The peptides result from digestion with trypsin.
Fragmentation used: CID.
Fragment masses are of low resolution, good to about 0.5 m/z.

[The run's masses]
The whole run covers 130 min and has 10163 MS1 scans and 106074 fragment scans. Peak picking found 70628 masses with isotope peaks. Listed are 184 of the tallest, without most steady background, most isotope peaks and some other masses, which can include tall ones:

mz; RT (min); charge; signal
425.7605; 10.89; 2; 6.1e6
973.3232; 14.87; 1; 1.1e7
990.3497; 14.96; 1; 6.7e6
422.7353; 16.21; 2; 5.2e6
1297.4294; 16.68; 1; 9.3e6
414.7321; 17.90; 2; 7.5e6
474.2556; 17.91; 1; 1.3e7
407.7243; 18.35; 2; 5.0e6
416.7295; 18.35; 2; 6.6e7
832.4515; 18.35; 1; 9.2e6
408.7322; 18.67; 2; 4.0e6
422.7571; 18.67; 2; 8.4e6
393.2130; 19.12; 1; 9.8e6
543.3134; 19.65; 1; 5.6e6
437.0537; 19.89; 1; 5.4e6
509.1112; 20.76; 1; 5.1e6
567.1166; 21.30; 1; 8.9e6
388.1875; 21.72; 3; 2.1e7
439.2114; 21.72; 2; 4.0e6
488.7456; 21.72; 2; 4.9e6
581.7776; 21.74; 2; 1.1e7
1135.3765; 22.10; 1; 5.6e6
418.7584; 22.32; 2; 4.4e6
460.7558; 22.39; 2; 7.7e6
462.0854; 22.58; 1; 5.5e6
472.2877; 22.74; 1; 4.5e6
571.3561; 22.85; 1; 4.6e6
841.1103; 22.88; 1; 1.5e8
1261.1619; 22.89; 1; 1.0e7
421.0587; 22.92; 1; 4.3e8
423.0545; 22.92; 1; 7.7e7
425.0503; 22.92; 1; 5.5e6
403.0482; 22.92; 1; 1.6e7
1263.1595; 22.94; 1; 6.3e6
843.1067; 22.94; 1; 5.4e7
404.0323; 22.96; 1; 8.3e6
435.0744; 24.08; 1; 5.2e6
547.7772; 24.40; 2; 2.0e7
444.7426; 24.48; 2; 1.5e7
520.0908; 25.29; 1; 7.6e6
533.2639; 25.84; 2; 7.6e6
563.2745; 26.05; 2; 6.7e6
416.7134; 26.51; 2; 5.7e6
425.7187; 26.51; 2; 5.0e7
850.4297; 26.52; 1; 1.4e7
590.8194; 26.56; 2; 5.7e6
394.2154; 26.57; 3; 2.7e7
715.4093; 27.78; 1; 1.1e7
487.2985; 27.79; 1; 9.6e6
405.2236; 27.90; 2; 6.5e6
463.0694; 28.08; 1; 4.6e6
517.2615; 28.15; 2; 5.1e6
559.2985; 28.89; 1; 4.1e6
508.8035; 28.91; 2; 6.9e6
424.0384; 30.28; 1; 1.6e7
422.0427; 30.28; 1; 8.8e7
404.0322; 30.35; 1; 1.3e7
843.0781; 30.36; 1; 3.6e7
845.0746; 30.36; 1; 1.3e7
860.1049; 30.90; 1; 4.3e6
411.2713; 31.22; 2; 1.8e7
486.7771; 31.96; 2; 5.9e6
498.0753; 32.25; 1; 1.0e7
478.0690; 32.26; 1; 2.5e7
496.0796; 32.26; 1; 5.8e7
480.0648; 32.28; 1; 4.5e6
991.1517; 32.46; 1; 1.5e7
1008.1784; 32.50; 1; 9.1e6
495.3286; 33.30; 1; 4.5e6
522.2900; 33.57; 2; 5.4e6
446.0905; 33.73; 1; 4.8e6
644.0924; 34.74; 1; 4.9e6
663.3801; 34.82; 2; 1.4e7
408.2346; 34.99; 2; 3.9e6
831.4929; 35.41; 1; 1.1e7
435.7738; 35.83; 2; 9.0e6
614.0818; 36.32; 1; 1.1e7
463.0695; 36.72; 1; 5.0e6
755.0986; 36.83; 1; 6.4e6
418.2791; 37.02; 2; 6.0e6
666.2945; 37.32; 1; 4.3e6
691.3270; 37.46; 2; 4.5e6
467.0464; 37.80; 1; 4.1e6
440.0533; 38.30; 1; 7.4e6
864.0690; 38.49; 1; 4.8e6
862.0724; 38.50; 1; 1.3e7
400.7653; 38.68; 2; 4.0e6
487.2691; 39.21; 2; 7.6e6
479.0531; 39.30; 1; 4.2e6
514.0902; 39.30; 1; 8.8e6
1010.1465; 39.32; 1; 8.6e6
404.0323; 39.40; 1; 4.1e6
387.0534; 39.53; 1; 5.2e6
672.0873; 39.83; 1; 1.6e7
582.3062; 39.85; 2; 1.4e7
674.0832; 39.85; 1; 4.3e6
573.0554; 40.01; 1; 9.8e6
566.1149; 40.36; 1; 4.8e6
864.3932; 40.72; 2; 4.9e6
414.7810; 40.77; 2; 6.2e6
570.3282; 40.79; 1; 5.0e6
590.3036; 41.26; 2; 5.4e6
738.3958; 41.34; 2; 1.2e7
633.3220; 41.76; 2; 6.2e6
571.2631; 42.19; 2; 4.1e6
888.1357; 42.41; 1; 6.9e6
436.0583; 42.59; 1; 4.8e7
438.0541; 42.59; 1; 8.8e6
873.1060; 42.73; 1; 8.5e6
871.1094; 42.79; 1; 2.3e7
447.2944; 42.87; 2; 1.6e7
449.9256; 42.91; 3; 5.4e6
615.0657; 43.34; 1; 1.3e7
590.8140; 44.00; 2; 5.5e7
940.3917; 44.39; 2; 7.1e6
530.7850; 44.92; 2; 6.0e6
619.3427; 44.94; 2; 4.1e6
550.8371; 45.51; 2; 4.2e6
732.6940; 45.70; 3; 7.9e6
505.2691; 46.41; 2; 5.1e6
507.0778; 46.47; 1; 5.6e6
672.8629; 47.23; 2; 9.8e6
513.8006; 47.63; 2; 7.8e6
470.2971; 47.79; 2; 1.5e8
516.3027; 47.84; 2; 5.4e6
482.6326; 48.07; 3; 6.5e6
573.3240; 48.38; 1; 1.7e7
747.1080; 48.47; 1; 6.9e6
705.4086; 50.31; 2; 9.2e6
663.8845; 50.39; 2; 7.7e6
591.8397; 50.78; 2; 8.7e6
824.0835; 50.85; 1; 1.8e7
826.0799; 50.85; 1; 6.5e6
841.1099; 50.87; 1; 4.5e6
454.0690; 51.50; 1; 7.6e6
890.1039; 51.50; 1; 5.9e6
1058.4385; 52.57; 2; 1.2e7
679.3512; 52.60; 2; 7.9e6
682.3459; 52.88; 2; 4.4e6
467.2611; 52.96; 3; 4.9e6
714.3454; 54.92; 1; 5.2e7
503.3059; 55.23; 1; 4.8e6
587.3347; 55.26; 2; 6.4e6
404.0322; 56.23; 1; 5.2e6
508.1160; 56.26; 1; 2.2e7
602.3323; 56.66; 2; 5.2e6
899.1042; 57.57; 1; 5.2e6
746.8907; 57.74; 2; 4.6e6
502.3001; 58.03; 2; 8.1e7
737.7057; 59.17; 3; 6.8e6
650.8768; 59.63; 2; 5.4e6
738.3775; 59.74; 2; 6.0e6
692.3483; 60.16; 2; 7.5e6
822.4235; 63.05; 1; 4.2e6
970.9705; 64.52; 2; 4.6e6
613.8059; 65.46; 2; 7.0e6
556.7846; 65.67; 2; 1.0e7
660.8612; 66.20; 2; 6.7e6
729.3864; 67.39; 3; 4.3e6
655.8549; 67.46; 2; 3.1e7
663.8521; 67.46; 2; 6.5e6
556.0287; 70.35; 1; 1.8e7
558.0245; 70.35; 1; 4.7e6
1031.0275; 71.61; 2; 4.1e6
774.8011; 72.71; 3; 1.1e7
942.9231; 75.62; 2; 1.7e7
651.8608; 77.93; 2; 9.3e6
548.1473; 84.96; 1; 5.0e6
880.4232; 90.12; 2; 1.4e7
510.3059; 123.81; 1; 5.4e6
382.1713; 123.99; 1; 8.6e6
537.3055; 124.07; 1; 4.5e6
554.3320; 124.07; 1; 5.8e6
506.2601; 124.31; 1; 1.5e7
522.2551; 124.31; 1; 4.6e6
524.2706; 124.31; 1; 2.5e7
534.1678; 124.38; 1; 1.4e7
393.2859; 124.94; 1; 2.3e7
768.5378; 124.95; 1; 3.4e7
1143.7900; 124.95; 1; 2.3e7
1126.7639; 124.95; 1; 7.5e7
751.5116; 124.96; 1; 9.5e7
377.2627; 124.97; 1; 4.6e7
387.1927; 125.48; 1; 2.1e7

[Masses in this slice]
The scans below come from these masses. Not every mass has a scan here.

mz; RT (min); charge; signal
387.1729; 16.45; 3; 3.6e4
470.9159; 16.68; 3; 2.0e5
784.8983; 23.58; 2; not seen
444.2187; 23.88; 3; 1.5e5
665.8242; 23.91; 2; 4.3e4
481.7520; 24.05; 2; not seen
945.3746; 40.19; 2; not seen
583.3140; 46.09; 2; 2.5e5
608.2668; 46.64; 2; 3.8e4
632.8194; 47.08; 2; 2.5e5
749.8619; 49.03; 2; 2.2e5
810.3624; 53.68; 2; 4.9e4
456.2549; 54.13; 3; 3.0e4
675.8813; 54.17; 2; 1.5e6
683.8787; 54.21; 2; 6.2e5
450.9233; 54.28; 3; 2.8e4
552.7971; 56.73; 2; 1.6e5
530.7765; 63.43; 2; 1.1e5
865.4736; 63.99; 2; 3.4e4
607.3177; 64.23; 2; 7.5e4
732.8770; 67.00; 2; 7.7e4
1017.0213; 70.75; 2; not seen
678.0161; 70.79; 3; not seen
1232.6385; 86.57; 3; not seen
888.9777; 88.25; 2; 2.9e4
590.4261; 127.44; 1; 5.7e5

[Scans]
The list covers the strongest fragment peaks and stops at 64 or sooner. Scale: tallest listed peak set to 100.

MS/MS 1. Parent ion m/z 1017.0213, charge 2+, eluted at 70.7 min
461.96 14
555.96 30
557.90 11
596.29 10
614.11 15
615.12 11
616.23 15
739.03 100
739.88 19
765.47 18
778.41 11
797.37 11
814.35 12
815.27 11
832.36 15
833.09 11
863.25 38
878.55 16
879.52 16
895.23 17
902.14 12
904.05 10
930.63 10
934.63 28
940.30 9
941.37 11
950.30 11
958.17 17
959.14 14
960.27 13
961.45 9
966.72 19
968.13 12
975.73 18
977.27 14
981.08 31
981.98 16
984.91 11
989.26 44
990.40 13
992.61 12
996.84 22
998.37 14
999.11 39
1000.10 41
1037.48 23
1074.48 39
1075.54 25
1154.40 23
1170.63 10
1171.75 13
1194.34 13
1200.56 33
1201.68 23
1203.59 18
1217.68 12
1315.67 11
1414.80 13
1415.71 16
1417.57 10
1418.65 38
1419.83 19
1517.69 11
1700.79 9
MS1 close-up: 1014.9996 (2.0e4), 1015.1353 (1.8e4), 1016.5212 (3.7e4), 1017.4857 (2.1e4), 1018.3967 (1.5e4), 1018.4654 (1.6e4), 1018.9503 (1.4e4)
Peak labels:
- y9, 1074.48
- y12, 1418.65
- y9 13C, 1075.54
- b11, 1154.40
- b10-H2O, 1037.48
- y12 13C, 1419.83
- y10, 1203.59
- y6, 765.47
- y16++, 895.23
- y7, 878.55
- b6, 614.11
- y8, 977.27
- b13, 1414.80
- b9-NH3, 941.37
- y13, 1517.69
- b6-H2O, 596.29
- b9-H2O, 940.30
Putative peptide: DQTGLVSQEPVLFNDTIR isolated at M+1 [0.99]

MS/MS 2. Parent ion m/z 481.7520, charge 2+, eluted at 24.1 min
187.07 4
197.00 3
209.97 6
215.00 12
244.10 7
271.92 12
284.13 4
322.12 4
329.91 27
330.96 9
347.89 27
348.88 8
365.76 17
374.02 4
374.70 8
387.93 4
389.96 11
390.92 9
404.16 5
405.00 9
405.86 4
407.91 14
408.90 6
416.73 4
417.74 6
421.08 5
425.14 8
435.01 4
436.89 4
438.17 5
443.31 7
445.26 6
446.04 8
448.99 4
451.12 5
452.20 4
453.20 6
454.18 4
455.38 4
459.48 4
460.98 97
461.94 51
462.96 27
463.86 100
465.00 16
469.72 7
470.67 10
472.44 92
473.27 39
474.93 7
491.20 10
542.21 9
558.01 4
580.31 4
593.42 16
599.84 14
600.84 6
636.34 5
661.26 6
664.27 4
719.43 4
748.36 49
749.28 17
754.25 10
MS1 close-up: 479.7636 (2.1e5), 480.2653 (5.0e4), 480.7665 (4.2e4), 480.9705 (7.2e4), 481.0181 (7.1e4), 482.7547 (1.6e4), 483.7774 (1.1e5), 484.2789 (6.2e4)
Peak labels:
- y7, 748.36
- y7 13C, 749.28
- b2, 215.00
- y4, 491.20
- y7++, 374.70
- y2, 244.10
- y6, 661.26
- y3, 404.16
- a2, 187.07
- b3-H2O, 284.13
- b7, 719.43
Putative peptide: LTSGLSC[Carbamidomethyl]PK [0.98]

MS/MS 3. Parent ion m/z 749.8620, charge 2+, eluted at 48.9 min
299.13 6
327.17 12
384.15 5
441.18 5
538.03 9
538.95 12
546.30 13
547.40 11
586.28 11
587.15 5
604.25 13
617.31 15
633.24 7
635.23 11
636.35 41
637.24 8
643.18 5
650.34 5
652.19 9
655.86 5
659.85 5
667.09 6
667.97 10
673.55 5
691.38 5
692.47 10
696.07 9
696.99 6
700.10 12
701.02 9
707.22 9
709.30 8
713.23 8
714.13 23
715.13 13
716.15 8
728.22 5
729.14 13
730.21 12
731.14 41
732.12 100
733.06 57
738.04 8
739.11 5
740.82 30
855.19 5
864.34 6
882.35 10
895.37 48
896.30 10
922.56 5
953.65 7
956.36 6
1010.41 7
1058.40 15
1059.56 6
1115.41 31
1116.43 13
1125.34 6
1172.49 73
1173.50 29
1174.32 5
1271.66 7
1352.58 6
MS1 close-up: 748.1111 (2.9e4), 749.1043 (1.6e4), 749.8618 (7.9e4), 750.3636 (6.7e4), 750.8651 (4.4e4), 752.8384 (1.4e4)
Peak labels:
- y7, 732.12
- y11, 1172.49
- y7 13C, 733.06
- y8, 895.37
- y12++, 636.35
- y10, 1115.41
- prec-H2O++, 740.82
- y11 13C, 1173.50
- y6, 617.31
- y9, 1058.40
- y10 13C, 1116.43
- y5, 546.30
- b7, 604.25
- b4, 327.17
- b7-H2O, 586.28
- y8 13C, 896.30
- b9, 882.35
- b11, 1010.41
- y12, 1271.66
- b9-H2O, 864.34
- b12, 1125.34
- b14, 1352.58
- y9 13C, 1059.56
- a4, 299.13
- b6, 441.18
- b7-H2O 13C, 587.15
- b5, 384.15
Putative peptide: GGLVGGYYDAGDNIK [0.99]

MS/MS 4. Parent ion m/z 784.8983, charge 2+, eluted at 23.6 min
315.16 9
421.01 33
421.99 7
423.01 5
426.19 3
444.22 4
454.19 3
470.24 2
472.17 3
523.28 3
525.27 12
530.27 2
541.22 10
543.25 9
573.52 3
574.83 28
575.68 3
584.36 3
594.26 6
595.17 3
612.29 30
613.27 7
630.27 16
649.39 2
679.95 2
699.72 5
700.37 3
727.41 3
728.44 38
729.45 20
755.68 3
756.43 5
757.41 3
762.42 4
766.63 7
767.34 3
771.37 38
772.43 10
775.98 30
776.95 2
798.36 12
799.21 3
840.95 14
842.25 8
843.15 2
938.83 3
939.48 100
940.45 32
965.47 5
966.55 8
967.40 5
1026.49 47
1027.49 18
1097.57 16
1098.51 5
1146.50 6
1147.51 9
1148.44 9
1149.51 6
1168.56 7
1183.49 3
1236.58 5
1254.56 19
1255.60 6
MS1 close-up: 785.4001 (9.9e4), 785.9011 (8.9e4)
Peak labels:
- y11, 939.48
- y12, 1026.49
- y9, 771.37
- y11 13C, 940.45
- b7-H2O, 612.29
- prec-H2O++, 775.98
- b15, 1254.56
- y12 13C, 1027.49
- y13, 1097.57
- b7, 630.27
- b9, 798.36
- b6-H2O, 525.27
- y9 13C, 772.43
- b6, 543.25
- y3, 315.16
- y14, 1168.56
- b15 13C, 1255.60
- y13 13C, 1098.51
- b15-H2O, 1236.58
- a5, 444.22
- b9 13C, 799.21
- b8, 727.41
- b5-H2O, 454.19
- b5, 472.17
- b14, 1183.49
- y6, 530.27
- y15++, 649.39
- y11++, 470.24
Putative peptide: VATEAASPAPGSGSAPAK [0.99]

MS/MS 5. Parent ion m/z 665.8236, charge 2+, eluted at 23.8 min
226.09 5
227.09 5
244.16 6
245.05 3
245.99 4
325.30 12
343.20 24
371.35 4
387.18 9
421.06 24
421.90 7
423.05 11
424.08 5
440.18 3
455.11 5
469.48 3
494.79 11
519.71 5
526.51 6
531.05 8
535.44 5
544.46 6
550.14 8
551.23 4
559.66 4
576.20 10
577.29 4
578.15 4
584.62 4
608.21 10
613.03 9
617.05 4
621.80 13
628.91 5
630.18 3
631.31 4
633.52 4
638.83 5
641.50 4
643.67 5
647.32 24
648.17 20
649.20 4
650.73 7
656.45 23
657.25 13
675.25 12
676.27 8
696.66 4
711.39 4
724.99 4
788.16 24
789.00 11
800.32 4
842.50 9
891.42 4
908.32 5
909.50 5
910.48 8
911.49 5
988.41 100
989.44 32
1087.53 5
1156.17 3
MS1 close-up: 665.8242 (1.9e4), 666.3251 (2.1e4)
Peak labels:
- y9, 988.41
- y9 13C, 989.44
- b3, 343.20
- b3-H2O, 325.30
- y6, 675.25
- y9++, 494.79
- b4-NH3, 423.05
- y11++, 608.21
- b2, 244.16
- b2-H2O, 226.09
- y10, 1087.53
- y8, 891.42
- b8, 800.32
- b4, 440.18
Putative peptide: DKVPTDGSPMQR [0.99]

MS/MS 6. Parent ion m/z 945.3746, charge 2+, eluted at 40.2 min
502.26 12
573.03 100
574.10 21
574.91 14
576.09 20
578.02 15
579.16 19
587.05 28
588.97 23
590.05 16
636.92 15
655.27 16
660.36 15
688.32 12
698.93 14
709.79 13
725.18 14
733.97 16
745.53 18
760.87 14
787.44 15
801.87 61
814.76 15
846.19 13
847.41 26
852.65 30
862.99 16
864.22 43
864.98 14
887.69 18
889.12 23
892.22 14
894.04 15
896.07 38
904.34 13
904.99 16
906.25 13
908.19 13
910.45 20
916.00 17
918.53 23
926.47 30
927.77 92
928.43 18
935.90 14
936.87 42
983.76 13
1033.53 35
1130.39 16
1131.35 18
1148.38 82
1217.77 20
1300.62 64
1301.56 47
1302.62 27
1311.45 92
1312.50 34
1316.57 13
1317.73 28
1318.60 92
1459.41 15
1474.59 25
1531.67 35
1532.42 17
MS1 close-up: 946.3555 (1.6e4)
Peak labels:
- y12, 1311.45
- y11, 1148.38
- y15++, 801.87
- y14, 1531.67
- y10, 1033.53
- y12 13C, 1312.50
- y16++, 852.65
- y13, 1474.59
- y9, 918.53
- b6, 579.16
- y11-H2O, 1130.39
- b14, 1459.41
- y7, 688.32
- y5, 502.26
Putative peptide: DATAGYYDDDDDAANAAR [0.99]

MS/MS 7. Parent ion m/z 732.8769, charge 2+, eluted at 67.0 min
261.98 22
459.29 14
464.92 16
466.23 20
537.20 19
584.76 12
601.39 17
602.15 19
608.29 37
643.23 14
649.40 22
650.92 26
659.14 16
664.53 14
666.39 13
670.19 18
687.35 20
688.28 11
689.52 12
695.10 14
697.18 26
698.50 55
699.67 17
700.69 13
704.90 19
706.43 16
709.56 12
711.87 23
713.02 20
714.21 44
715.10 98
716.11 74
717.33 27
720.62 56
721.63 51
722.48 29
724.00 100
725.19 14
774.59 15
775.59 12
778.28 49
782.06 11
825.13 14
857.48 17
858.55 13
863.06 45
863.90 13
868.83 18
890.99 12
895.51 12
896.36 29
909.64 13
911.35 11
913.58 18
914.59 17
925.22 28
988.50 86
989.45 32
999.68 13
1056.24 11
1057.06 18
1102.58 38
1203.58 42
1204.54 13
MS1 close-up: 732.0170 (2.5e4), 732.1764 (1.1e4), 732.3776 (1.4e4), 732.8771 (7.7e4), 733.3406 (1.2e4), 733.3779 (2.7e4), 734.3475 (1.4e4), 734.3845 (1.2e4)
Peak labels:
- prec-H2O++, 724.00
- y10, 988.50
- y8, 778.28
- y12, 1203.58
- y11, 1102.58
- y6, 608.29
- y10 13C, 989.45
- y2 or b2, 261.98
- y4, 466.23
- b6, 687.35
- y5, 537.20
- b8, 857.48
- y12 13C, 1204.54
- b6 13C, 688.28
- b9-NH3, 911.35
Putative peptide: NFTNPIGLAAGFDK [0.99]

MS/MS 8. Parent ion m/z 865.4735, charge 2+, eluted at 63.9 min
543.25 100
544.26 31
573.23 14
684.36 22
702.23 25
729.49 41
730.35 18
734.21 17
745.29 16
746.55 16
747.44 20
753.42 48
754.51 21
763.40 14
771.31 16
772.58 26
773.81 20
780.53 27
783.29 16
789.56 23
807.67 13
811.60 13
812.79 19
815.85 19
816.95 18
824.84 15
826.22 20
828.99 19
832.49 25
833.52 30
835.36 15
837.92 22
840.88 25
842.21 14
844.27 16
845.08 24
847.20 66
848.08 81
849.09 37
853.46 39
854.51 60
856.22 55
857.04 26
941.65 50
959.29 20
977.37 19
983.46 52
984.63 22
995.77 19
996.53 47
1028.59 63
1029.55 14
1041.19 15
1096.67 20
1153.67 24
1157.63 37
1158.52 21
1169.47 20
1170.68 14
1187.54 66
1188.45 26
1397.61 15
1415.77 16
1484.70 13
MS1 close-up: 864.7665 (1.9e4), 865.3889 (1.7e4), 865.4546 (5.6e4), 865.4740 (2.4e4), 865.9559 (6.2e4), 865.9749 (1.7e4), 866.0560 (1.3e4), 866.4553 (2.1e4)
Peak labels:
- y10, 1028.59
- prec-H2O++, 856.22
- y9, 941.65
- y11, 1157.63
- y15++, 780.53
- b7 or y6, 702.23
- b8, 789.56
- b7-H2O or y6-H2O, 684.36
- y11 13C, 1158.52
- b8-H2O, 771.31
- b6 or y5, 573.23
- y10 13C, 1029.55
- b15, 1484.70
Putative peptide: AVTLGMESPAAETLIVK [0.99]

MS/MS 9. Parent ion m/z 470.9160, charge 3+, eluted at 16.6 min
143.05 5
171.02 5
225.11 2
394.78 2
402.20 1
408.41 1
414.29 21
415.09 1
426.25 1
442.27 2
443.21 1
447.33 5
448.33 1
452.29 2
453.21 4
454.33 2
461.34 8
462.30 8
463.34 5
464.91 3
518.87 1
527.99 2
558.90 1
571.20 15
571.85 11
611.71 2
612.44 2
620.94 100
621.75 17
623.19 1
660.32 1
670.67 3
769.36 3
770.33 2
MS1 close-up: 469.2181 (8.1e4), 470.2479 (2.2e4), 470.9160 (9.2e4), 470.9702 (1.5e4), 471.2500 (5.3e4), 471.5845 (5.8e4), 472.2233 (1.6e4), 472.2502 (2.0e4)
Peak labels:
- y10++, 620.94
- y10+++, 414.29
- y9++, 571.20
- a2, 143.05
- y11+++, 447.33
- b2, 171.02
- y11++, 670.67
- y6++, 394.78
Putative peptide: AVVSEHKEELNR [0.99]

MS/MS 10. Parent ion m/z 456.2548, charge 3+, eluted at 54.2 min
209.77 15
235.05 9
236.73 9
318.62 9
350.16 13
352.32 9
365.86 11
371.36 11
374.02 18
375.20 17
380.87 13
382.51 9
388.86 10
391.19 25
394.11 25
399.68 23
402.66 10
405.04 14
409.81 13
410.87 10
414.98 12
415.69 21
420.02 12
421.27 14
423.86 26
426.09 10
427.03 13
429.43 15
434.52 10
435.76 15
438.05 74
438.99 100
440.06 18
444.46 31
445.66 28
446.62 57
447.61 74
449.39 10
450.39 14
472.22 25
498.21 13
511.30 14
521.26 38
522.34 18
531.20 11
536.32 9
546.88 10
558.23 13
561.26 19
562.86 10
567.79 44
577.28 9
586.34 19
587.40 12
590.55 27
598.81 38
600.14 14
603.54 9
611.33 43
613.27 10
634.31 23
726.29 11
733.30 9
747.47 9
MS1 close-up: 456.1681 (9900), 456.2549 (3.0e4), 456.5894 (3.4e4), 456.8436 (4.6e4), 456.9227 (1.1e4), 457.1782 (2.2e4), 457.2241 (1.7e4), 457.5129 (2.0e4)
Peak labels:
- b6, 521.26
- y11++, 598.81
- y7++, 423.86
- y4, 472.22
- b8++, 391.19
- b7 or y12++, 634.31
- y5, 586.34
- b6 13C, 522.34
- y3, 375.20
- y6, 733.30
Putative peptide: VAGPPVIM[Oxidation]NPISR [0.99]

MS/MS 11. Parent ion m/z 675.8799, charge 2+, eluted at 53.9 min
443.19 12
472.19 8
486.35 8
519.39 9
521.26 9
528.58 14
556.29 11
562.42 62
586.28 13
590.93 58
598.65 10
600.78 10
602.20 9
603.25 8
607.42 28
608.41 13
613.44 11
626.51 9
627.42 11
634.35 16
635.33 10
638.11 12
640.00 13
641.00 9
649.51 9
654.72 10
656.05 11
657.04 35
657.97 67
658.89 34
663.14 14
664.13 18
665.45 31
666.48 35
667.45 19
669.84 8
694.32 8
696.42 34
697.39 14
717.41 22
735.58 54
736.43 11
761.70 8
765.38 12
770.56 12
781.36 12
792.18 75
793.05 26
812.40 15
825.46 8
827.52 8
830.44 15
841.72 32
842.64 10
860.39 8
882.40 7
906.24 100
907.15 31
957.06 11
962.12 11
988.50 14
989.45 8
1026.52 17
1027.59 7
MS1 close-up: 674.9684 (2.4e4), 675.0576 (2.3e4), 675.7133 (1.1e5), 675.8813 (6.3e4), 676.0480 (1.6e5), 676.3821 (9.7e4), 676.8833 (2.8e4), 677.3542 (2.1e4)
Compared with scan 10, this peptide measures about 16.00 Da lighter. Shared peaks include scan 10's b6, y4 and y5. Moved by the same mass, divided by the ion's charge: that scan's y6 to 717.41, y11++ to 590.93.
Peak labels:
- y10++, 562.42
- y11++, 590.93
- prec-H2O++, 666.48
- y6, 717.41
- y9, 1026.52
- b7, 634.35
- y7, 830.44
- y5, 586.28
- b8, 765.38
- y12++, 626.51
- b6, 521.26
- y4, 472.19
- y9 13C, 1027.59
Putative peptide: VAGPPVIMNPISR [0.99]

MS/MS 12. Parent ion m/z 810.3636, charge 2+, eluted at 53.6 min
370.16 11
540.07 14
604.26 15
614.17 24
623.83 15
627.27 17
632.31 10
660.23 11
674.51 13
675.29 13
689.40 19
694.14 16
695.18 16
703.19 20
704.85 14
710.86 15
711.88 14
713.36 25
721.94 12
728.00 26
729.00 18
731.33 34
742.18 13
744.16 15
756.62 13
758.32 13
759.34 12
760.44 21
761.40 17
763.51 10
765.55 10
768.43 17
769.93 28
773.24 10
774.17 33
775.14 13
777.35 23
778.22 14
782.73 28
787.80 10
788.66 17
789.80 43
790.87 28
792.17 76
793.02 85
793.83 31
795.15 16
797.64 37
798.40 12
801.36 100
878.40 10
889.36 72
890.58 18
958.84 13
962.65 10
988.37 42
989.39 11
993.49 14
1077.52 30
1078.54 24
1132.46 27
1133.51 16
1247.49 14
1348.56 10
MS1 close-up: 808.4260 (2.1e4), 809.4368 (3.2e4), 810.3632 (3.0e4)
Peak labels:
- prec-H2O++, 801.36
- y7, 889.36
- y8, 988.37
- b8 or y13++, 731.33
- y10, 1132.46
- b8-H2O, 713.36
- b7-H2O, 614.17
- y5, 627.27
- y10 13C, 1133.51
- y11, 1247.49
- y4, 540.07
- b10, 993.49
- y6, 742.18
- y8 13C, 989.39
- b7, 632.31
- b9, 878.40
- y12, 1348.56
Putative peptide: GTLTDGSVFDSSYDR [0.99]

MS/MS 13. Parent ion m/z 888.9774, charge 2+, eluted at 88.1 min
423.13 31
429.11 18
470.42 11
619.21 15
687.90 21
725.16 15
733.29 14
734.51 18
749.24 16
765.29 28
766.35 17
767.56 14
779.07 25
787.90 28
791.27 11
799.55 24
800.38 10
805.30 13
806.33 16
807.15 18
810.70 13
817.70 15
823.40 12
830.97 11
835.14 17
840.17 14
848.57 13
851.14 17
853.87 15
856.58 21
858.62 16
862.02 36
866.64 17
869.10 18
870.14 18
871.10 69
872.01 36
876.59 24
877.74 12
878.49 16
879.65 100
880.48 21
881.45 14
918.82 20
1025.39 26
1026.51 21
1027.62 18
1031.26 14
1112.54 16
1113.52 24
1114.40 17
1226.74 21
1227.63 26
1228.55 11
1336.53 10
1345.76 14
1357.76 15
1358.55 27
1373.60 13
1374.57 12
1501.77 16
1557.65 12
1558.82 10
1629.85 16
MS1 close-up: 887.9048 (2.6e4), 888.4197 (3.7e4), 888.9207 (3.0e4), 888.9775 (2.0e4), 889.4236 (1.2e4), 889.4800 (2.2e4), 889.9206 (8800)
Peak labels:
- b13-H2O, 1358.55
- y7, 799.55
- y12, 1345.76
- b7-NH3, 733.29
- y7 13C, 800.38
Putative peptide: NETSGNFEVALLTILR [0.90]

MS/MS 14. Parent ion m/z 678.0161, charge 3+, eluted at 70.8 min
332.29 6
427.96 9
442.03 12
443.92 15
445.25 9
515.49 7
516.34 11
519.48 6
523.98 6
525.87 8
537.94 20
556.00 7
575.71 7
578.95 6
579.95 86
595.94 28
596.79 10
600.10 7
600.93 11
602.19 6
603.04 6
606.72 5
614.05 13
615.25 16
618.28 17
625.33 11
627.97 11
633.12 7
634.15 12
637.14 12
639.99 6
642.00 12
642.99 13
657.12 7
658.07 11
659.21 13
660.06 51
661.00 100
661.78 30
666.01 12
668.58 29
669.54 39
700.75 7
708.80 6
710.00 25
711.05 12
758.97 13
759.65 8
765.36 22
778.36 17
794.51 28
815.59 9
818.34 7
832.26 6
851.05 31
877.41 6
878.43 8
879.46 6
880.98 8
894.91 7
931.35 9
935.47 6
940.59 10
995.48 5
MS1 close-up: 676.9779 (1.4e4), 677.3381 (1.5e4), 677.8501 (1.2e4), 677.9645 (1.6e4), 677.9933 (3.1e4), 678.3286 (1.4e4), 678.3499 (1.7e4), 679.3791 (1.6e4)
Peak labels:
- y12++, 710.00
- y6, 765.36
- y9++, 537.94
- y5, 618.28
- b12++, 634.15
- b12-H2O++, 625.33
- y13++, 759.65
- y7, 878.43
- y16++, 894.91
Putative peptide: DQTGLVSQEPVLFNDTIR [0.99]

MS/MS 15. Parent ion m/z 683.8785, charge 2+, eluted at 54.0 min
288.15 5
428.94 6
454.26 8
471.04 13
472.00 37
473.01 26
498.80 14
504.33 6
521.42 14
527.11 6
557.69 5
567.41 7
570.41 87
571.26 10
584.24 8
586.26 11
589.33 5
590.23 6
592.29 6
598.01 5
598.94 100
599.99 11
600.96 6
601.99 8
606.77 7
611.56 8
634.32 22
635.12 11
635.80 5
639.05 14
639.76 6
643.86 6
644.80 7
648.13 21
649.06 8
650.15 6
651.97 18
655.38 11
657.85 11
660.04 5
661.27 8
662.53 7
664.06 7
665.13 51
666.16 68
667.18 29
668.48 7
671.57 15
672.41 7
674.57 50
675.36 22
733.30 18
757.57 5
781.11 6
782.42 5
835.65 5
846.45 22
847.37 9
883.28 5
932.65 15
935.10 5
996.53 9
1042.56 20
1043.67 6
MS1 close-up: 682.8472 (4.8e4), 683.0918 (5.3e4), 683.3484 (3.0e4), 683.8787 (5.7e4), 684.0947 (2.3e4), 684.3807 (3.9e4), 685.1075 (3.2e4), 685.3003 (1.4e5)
The same neutral mass as scan 10, in a different charge state and at about the same time. The peaks in common include scan 10's y5, y6 and y11++.
Peak labels:
- y11++, 598.94
- y10++, 570.41
- prec-H2O++, 674.57
- y7, 846.45
- b7, 634.32
- y9, 1042.56
- y6, 733.30
- y5, 586.26
- y7 13C, 847.37
- y4-H2O, 454.26
- y9 13C, 1043.67
Putative peptide: VAGPPVIM[Oxidation]NPISR [0.99]

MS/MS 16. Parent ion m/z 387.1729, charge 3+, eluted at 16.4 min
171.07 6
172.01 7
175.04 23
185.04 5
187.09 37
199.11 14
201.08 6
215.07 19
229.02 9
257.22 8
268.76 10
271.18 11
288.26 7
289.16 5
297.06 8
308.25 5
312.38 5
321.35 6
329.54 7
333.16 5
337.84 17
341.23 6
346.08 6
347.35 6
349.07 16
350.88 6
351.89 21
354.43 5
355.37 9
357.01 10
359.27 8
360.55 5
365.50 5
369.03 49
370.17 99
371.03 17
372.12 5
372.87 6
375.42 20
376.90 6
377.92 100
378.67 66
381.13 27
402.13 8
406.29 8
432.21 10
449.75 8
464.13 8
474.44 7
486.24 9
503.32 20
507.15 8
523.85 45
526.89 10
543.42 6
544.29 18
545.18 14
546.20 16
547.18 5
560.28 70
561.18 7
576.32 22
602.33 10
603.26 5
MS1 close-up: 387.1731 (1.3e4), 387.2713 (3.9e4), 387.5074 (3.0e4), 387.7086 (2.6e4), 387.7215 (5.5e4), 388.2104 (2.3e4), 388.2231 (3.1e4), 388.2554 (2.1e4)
Peak labels:
- y6++, 370.17
- y9++, 523.85
- y3, 349.07
- b5++, 268.76
- b7++, 406.29
- y4, 464.13
- b2, 171.07
- b3, 308.25
Putative peptide: LGHIDC[Carbamidomethyl]DSDK [0.99]

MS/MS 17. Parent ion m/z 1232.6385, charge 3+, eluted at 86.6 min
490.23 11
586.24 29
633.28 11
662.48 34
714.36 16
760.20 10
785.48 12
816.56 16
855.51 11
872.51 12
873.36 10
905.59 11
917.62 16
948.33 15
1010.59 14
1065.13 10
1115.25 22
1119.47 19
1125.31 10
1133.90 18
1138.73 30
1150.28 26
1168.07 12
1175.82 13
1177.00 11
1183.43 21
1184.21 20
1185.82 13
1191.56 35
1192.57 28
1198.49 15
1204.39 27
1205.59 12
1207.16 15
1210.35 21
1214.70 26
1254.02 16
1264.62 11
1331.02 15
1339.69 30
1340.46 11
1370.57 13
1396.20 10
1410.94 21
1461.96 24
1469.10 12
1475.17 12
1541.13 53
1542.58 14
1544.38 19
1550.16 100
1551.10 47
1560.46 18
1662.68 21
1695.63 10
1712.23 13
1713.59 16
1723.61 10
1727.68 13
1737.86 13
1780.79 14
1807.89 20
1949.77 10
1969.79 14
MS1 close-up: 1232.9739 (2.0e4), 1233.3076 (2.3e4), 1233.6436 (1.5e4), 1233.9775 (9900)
Peak labels:
- y34++, 1550.16
- y27++, 1191.56
- y6, 662.48
- y30++, 1339.69
- b12, 1214.70
- b35-H2O++, 1544.38
- y26++, 1133.90
- y8, 872.51
- b9, 905.59
- y4, 490.23
- y8-NH3, 855.51
- y31++, 1396.20
- y26-H2O++, 1125.31
Putative peptide: [Acetyl]-ASAPTQPPLLPVTNPTAAGSAPASGGGGGLDAPIATPAFR [0.90]

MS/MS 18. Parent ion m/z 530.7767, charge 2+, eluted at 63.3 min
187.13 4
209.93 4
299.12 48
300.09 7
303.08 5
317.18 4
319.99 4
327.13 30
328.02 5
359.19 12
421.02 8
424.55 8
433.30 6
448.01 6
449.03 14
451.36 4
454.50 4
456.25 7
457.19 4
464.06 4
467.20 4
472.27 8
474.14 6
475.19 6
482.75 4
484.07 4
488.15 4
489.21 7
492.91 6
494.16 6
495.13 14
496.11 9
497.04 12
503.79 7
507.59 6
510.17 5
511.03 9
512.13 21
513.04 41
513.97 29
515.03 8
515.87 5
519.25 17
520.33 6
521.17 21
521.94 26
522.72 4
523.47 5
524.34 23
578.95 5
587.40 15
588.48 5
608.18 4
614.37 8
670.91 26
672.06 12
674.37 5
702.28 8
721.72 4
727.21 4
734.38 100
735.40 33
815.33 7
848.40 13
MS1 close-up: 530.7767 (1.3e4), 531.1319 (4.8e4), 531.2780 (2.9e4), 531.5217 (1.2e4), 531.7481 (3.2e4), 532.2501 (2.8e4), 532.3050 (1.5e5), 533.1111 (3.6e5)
Peak labels:
- y6, 734.38
- a2, 299.12
- y6 13C, 735.40
- b2, 327.13
- prec-H2O++, 521.94
- y5, 587.40
- y3, 359.19
- y4, 472.27
- b5, 702.28
- b3-H2O, 456.25
- b6, 815.33
- b3, 474.14
- y5 13C, 588.48
Putative peptide: YYFDLIAR [0.99]

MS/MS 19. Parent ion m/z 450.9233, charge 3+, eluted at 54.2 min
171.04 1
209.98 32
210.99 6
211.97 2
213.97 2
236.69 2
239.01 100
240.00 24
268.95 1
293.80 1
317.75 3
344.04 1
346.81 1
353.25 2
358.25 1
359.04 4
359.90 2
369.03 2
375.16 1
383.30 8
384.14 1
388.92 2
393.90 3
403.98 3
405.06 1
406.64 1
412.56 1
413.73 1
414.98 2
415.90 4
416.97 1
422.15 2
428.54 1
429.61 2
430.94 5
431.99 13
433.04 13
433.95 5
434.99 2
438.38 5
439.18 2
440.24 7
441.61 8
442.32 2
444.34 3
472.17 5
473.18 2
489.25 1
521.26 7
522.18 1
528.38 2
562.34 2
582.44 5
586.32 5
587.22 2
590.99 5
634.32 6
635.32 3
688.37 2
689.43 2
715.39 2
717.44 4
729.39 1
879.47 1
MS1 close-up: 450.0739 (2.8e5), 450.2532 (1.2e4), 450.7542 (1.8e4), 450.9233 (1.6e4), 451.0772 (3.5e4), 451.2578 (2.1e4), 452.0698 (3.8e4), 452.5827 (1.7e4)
The same neutral mass as scan 11, at another charge and at about the same time. The peaks in common include that scan's b6, b7, y4, y5, y6 and y11++.
Peak labels:
- b3-H2O, 209.98
- b8++, 383.30
- b6, 521.26
- b9++, 440.24
- b7, 634.32
- y4, 472.17
- y5, 586.32
- y11++, 590.99
- y7++, 415.90
- y6, 717.44
- b7 13C, 635.32
- b7++, 317.75
- y4 13C, 473.18
- y5 13C, 587.22
- b6 13C, 522.18
Putative peptide: VAGPPVIMNPISR [0.99]

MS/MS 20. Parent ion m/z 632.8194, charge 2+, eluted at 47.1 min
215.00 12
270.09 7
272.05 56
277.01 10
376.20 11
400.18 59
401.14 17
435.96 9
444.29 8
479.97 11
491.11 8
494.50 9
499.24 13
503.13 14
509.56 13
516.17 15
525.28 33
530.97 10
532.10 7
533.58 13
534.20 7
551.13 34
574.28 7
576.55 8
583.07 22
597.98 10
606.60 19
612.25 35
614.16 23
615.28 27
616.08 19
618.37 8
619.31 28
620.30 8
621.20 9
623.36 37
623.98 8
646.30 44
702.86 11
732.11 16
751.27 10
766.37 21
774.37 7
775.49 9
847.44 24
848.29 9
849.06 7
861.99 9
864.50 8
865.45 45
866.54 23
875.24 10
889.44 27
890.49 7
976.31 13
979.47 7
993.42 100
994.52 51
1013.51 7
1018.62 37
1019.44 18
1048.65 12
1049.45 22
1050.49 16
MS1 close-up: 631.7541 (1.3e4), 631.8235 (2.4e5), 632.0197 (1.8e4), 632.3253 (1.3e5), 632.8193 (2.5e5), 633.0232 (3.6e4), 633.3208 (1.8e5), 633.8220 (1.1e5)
Peak labels:
- b8, 993.42
- y3, 400.18
- y2, 272.05
- b8 13C, 994.52
- b7, 865.45
- y5, 646.30
- y8, 1018.62
- prec-H2O++, 623.36
- b5, 619.31
- y7, 889.44
- b7-H2O, 847.44
- b7 13C, 866.54
- b6, 766.37
- y8 13C, 1019.44
- y3 13C, 401.14
- y4, 499.24
- b3, 376.20
- b7-H2O 13C, 848.29
- b5 13C, 620.30
- b4, 491.11
- y9-H2O++, 574.28
- y6, 774.37
- y7 13C, 890.49
Putative peptide: VFEDQFVQPR [0.99]

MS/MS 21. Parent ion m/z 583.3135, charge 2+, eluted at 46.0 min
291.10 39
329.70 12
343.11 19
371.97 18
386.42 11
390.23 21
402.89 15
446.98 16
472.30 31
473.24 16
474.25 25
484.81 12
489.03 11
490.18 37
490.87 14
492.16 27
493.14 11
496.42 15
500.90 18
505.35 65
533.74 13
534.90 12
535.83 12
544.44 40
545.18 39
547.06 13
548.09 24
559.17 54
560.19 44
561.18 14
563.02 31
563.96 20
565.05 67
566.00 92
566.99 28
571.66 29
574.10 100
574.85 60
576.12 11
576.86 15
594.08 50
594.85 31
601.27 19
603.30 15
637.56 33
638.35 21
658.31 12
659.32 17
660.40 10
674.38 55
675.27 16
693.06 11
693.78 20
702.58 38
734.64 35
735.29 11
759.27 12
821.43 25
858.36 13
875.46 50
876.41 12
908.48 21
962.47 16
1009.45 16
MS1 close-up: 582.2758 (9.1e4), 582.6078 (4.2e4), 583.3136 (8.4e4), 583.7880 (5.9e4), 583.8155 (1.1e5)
Peak labels:
- prec-H2O++, 574.10
- y10++, 505.35
- y7, 674.38
- b9, 875.46
- y3, 291.10
- b5, 492.16
- y8, 821.43
- b5-H2O, 474.25
- y4, 390.23
- y9, 908.48
- b7-H2O, 659.32
- y10, 1009.45
- b10, 962.47
- y7 13C, 675.27
- y6, 603.30
- b9-NH3, 858.36
- b9 13C, 876.41
- b5 13C, 493.14
Putative peptide: GVTSFANVVSGK [0.99]

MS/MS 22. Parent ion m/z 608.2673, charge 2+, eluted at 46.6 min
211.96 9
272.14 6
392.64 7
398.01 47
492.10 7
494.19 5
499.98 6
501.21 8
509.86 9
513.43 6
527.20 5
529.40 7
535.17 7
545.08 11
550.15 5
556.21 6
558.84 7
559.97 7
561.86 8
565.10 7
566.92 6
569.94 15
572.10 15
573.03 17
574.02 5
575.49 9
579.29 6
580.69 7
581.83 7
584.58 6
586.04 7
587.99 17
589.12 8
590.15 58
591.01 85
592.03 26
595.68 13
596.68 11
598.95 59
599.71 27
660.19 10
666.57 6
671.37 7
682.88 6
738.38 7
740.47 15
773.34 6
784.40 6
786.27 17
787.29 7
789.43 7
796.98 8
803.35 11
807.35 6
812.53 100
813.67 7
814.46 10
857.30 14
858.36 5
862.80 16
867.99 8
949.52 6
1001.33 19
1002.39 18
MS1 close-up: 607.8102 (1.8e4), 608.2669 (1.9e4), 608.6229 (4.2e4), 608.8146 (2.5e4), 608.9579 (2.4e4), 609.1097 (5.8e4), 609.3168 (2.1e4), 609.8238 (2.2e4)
Peak labels:
- prec-H2O++, 598.95
- y9, 1001.33
- y6, 786.27
- y7, 857.30
- b6, 545.08
- b7, 660.19
- y9++, 501.21
- y10++, 558.84
- y5, 671.37
- y6 13C, 787.29
- b8, 807.35
- y4, 556.21
- b3, 272.14
- b6-H2O, 527.20
- y7 13C, 858.36
Putative peptide: VDGSADDFSFR [0.99]

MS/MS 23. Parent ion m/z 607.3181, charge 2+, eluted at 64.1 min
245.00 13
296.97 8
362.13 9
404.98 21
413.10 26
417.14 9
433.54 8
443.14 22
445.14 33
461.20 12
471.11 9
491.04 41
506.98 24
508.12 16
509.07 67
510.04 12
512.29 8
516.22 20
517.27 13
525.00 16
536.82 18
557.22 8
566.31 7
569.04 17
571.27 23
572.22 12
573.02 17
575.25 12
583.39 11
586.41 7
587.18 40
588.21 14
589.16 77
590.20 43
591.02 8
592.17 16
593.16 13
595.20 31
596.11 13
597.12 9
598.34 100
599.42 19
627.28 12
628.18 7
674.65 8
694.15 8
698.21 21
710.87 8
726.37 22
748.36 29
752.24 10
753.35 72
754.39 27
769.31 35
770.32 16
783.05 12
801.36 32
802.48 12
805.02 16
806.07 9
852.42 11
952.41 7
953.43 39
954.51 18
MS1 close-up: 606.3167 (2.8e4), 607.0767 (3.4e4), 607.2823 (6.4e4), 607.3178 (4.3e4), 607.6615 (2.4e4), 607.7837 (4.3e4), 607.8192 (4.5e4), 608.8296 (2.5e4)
Peak labels:
- prec-H2O++, 598.34
- y6, 753.35
- y4, 509.07
- y8, 953.43
- y6 13C, 754.39
- b4-H2O, 443.14
- y8 13C, 954.51
- b4, 461.20
- y4 13C, 510.04
- y7 or b7, 852.42
- b3 or y3, 362.13
Putative peptide: IM[Oxidation]TVPFFTNK [0.50]

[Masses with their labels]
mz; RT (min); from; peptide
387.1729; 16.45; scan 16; LGHIDC[Carbamidomethyl]DSDK
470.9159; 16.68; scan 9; AVVSEHKEELNR
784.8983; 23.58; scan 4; VATEAASPAPGSGSAPAK
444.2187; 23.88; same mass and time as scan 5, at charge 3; DKVPTDGSPMQR
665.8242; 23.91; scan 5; DKVPTDGSPMQR
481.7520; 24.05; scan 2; LTSGLSC[Carbamidomethyl]PK
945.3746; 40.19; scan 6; DATAGYYDDDDDAANAAR
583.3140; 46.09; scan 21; GVTSFANVVSGK
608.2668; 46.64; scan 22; VDGSADDFSFR
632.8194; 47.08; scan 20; VFEDQFVQPR
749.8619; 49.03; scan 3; GGLVGGYYDAGDNIK
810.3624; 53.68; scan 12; GTLTDGSVFDSSYDR
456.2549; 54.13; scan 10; VAGPPVIM[Oxidation]NPISR
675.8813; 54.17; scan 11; VAGPPVIMNPISR
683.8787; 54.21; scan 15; VAGPPVIM[Oxidation]NPISR
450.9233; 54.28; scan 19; VAGPPVIMNPISR
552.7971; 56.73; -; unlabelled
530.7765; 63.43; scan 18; YYFDLIAR
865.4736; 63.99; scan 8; AVTLGMESPAAETLIVK
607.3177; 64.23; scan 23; IM[Oxidation]TVPFFTNK (only a guess)
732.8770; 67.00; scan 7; NFTNPIGLAAGFDK
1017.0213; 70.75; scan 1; DQTGLVSQEPVLFNDTIR isolated at M+1
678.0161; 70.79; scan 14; DQTGLVSQEPVLFNDTIR
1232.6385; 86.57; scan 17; [Acetyl]-ASAPTQPPLLPVTNPTAAGSAPASGGGGGLDAPIATPAFR
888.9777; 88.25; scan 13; NETSGNFEVALLTILR
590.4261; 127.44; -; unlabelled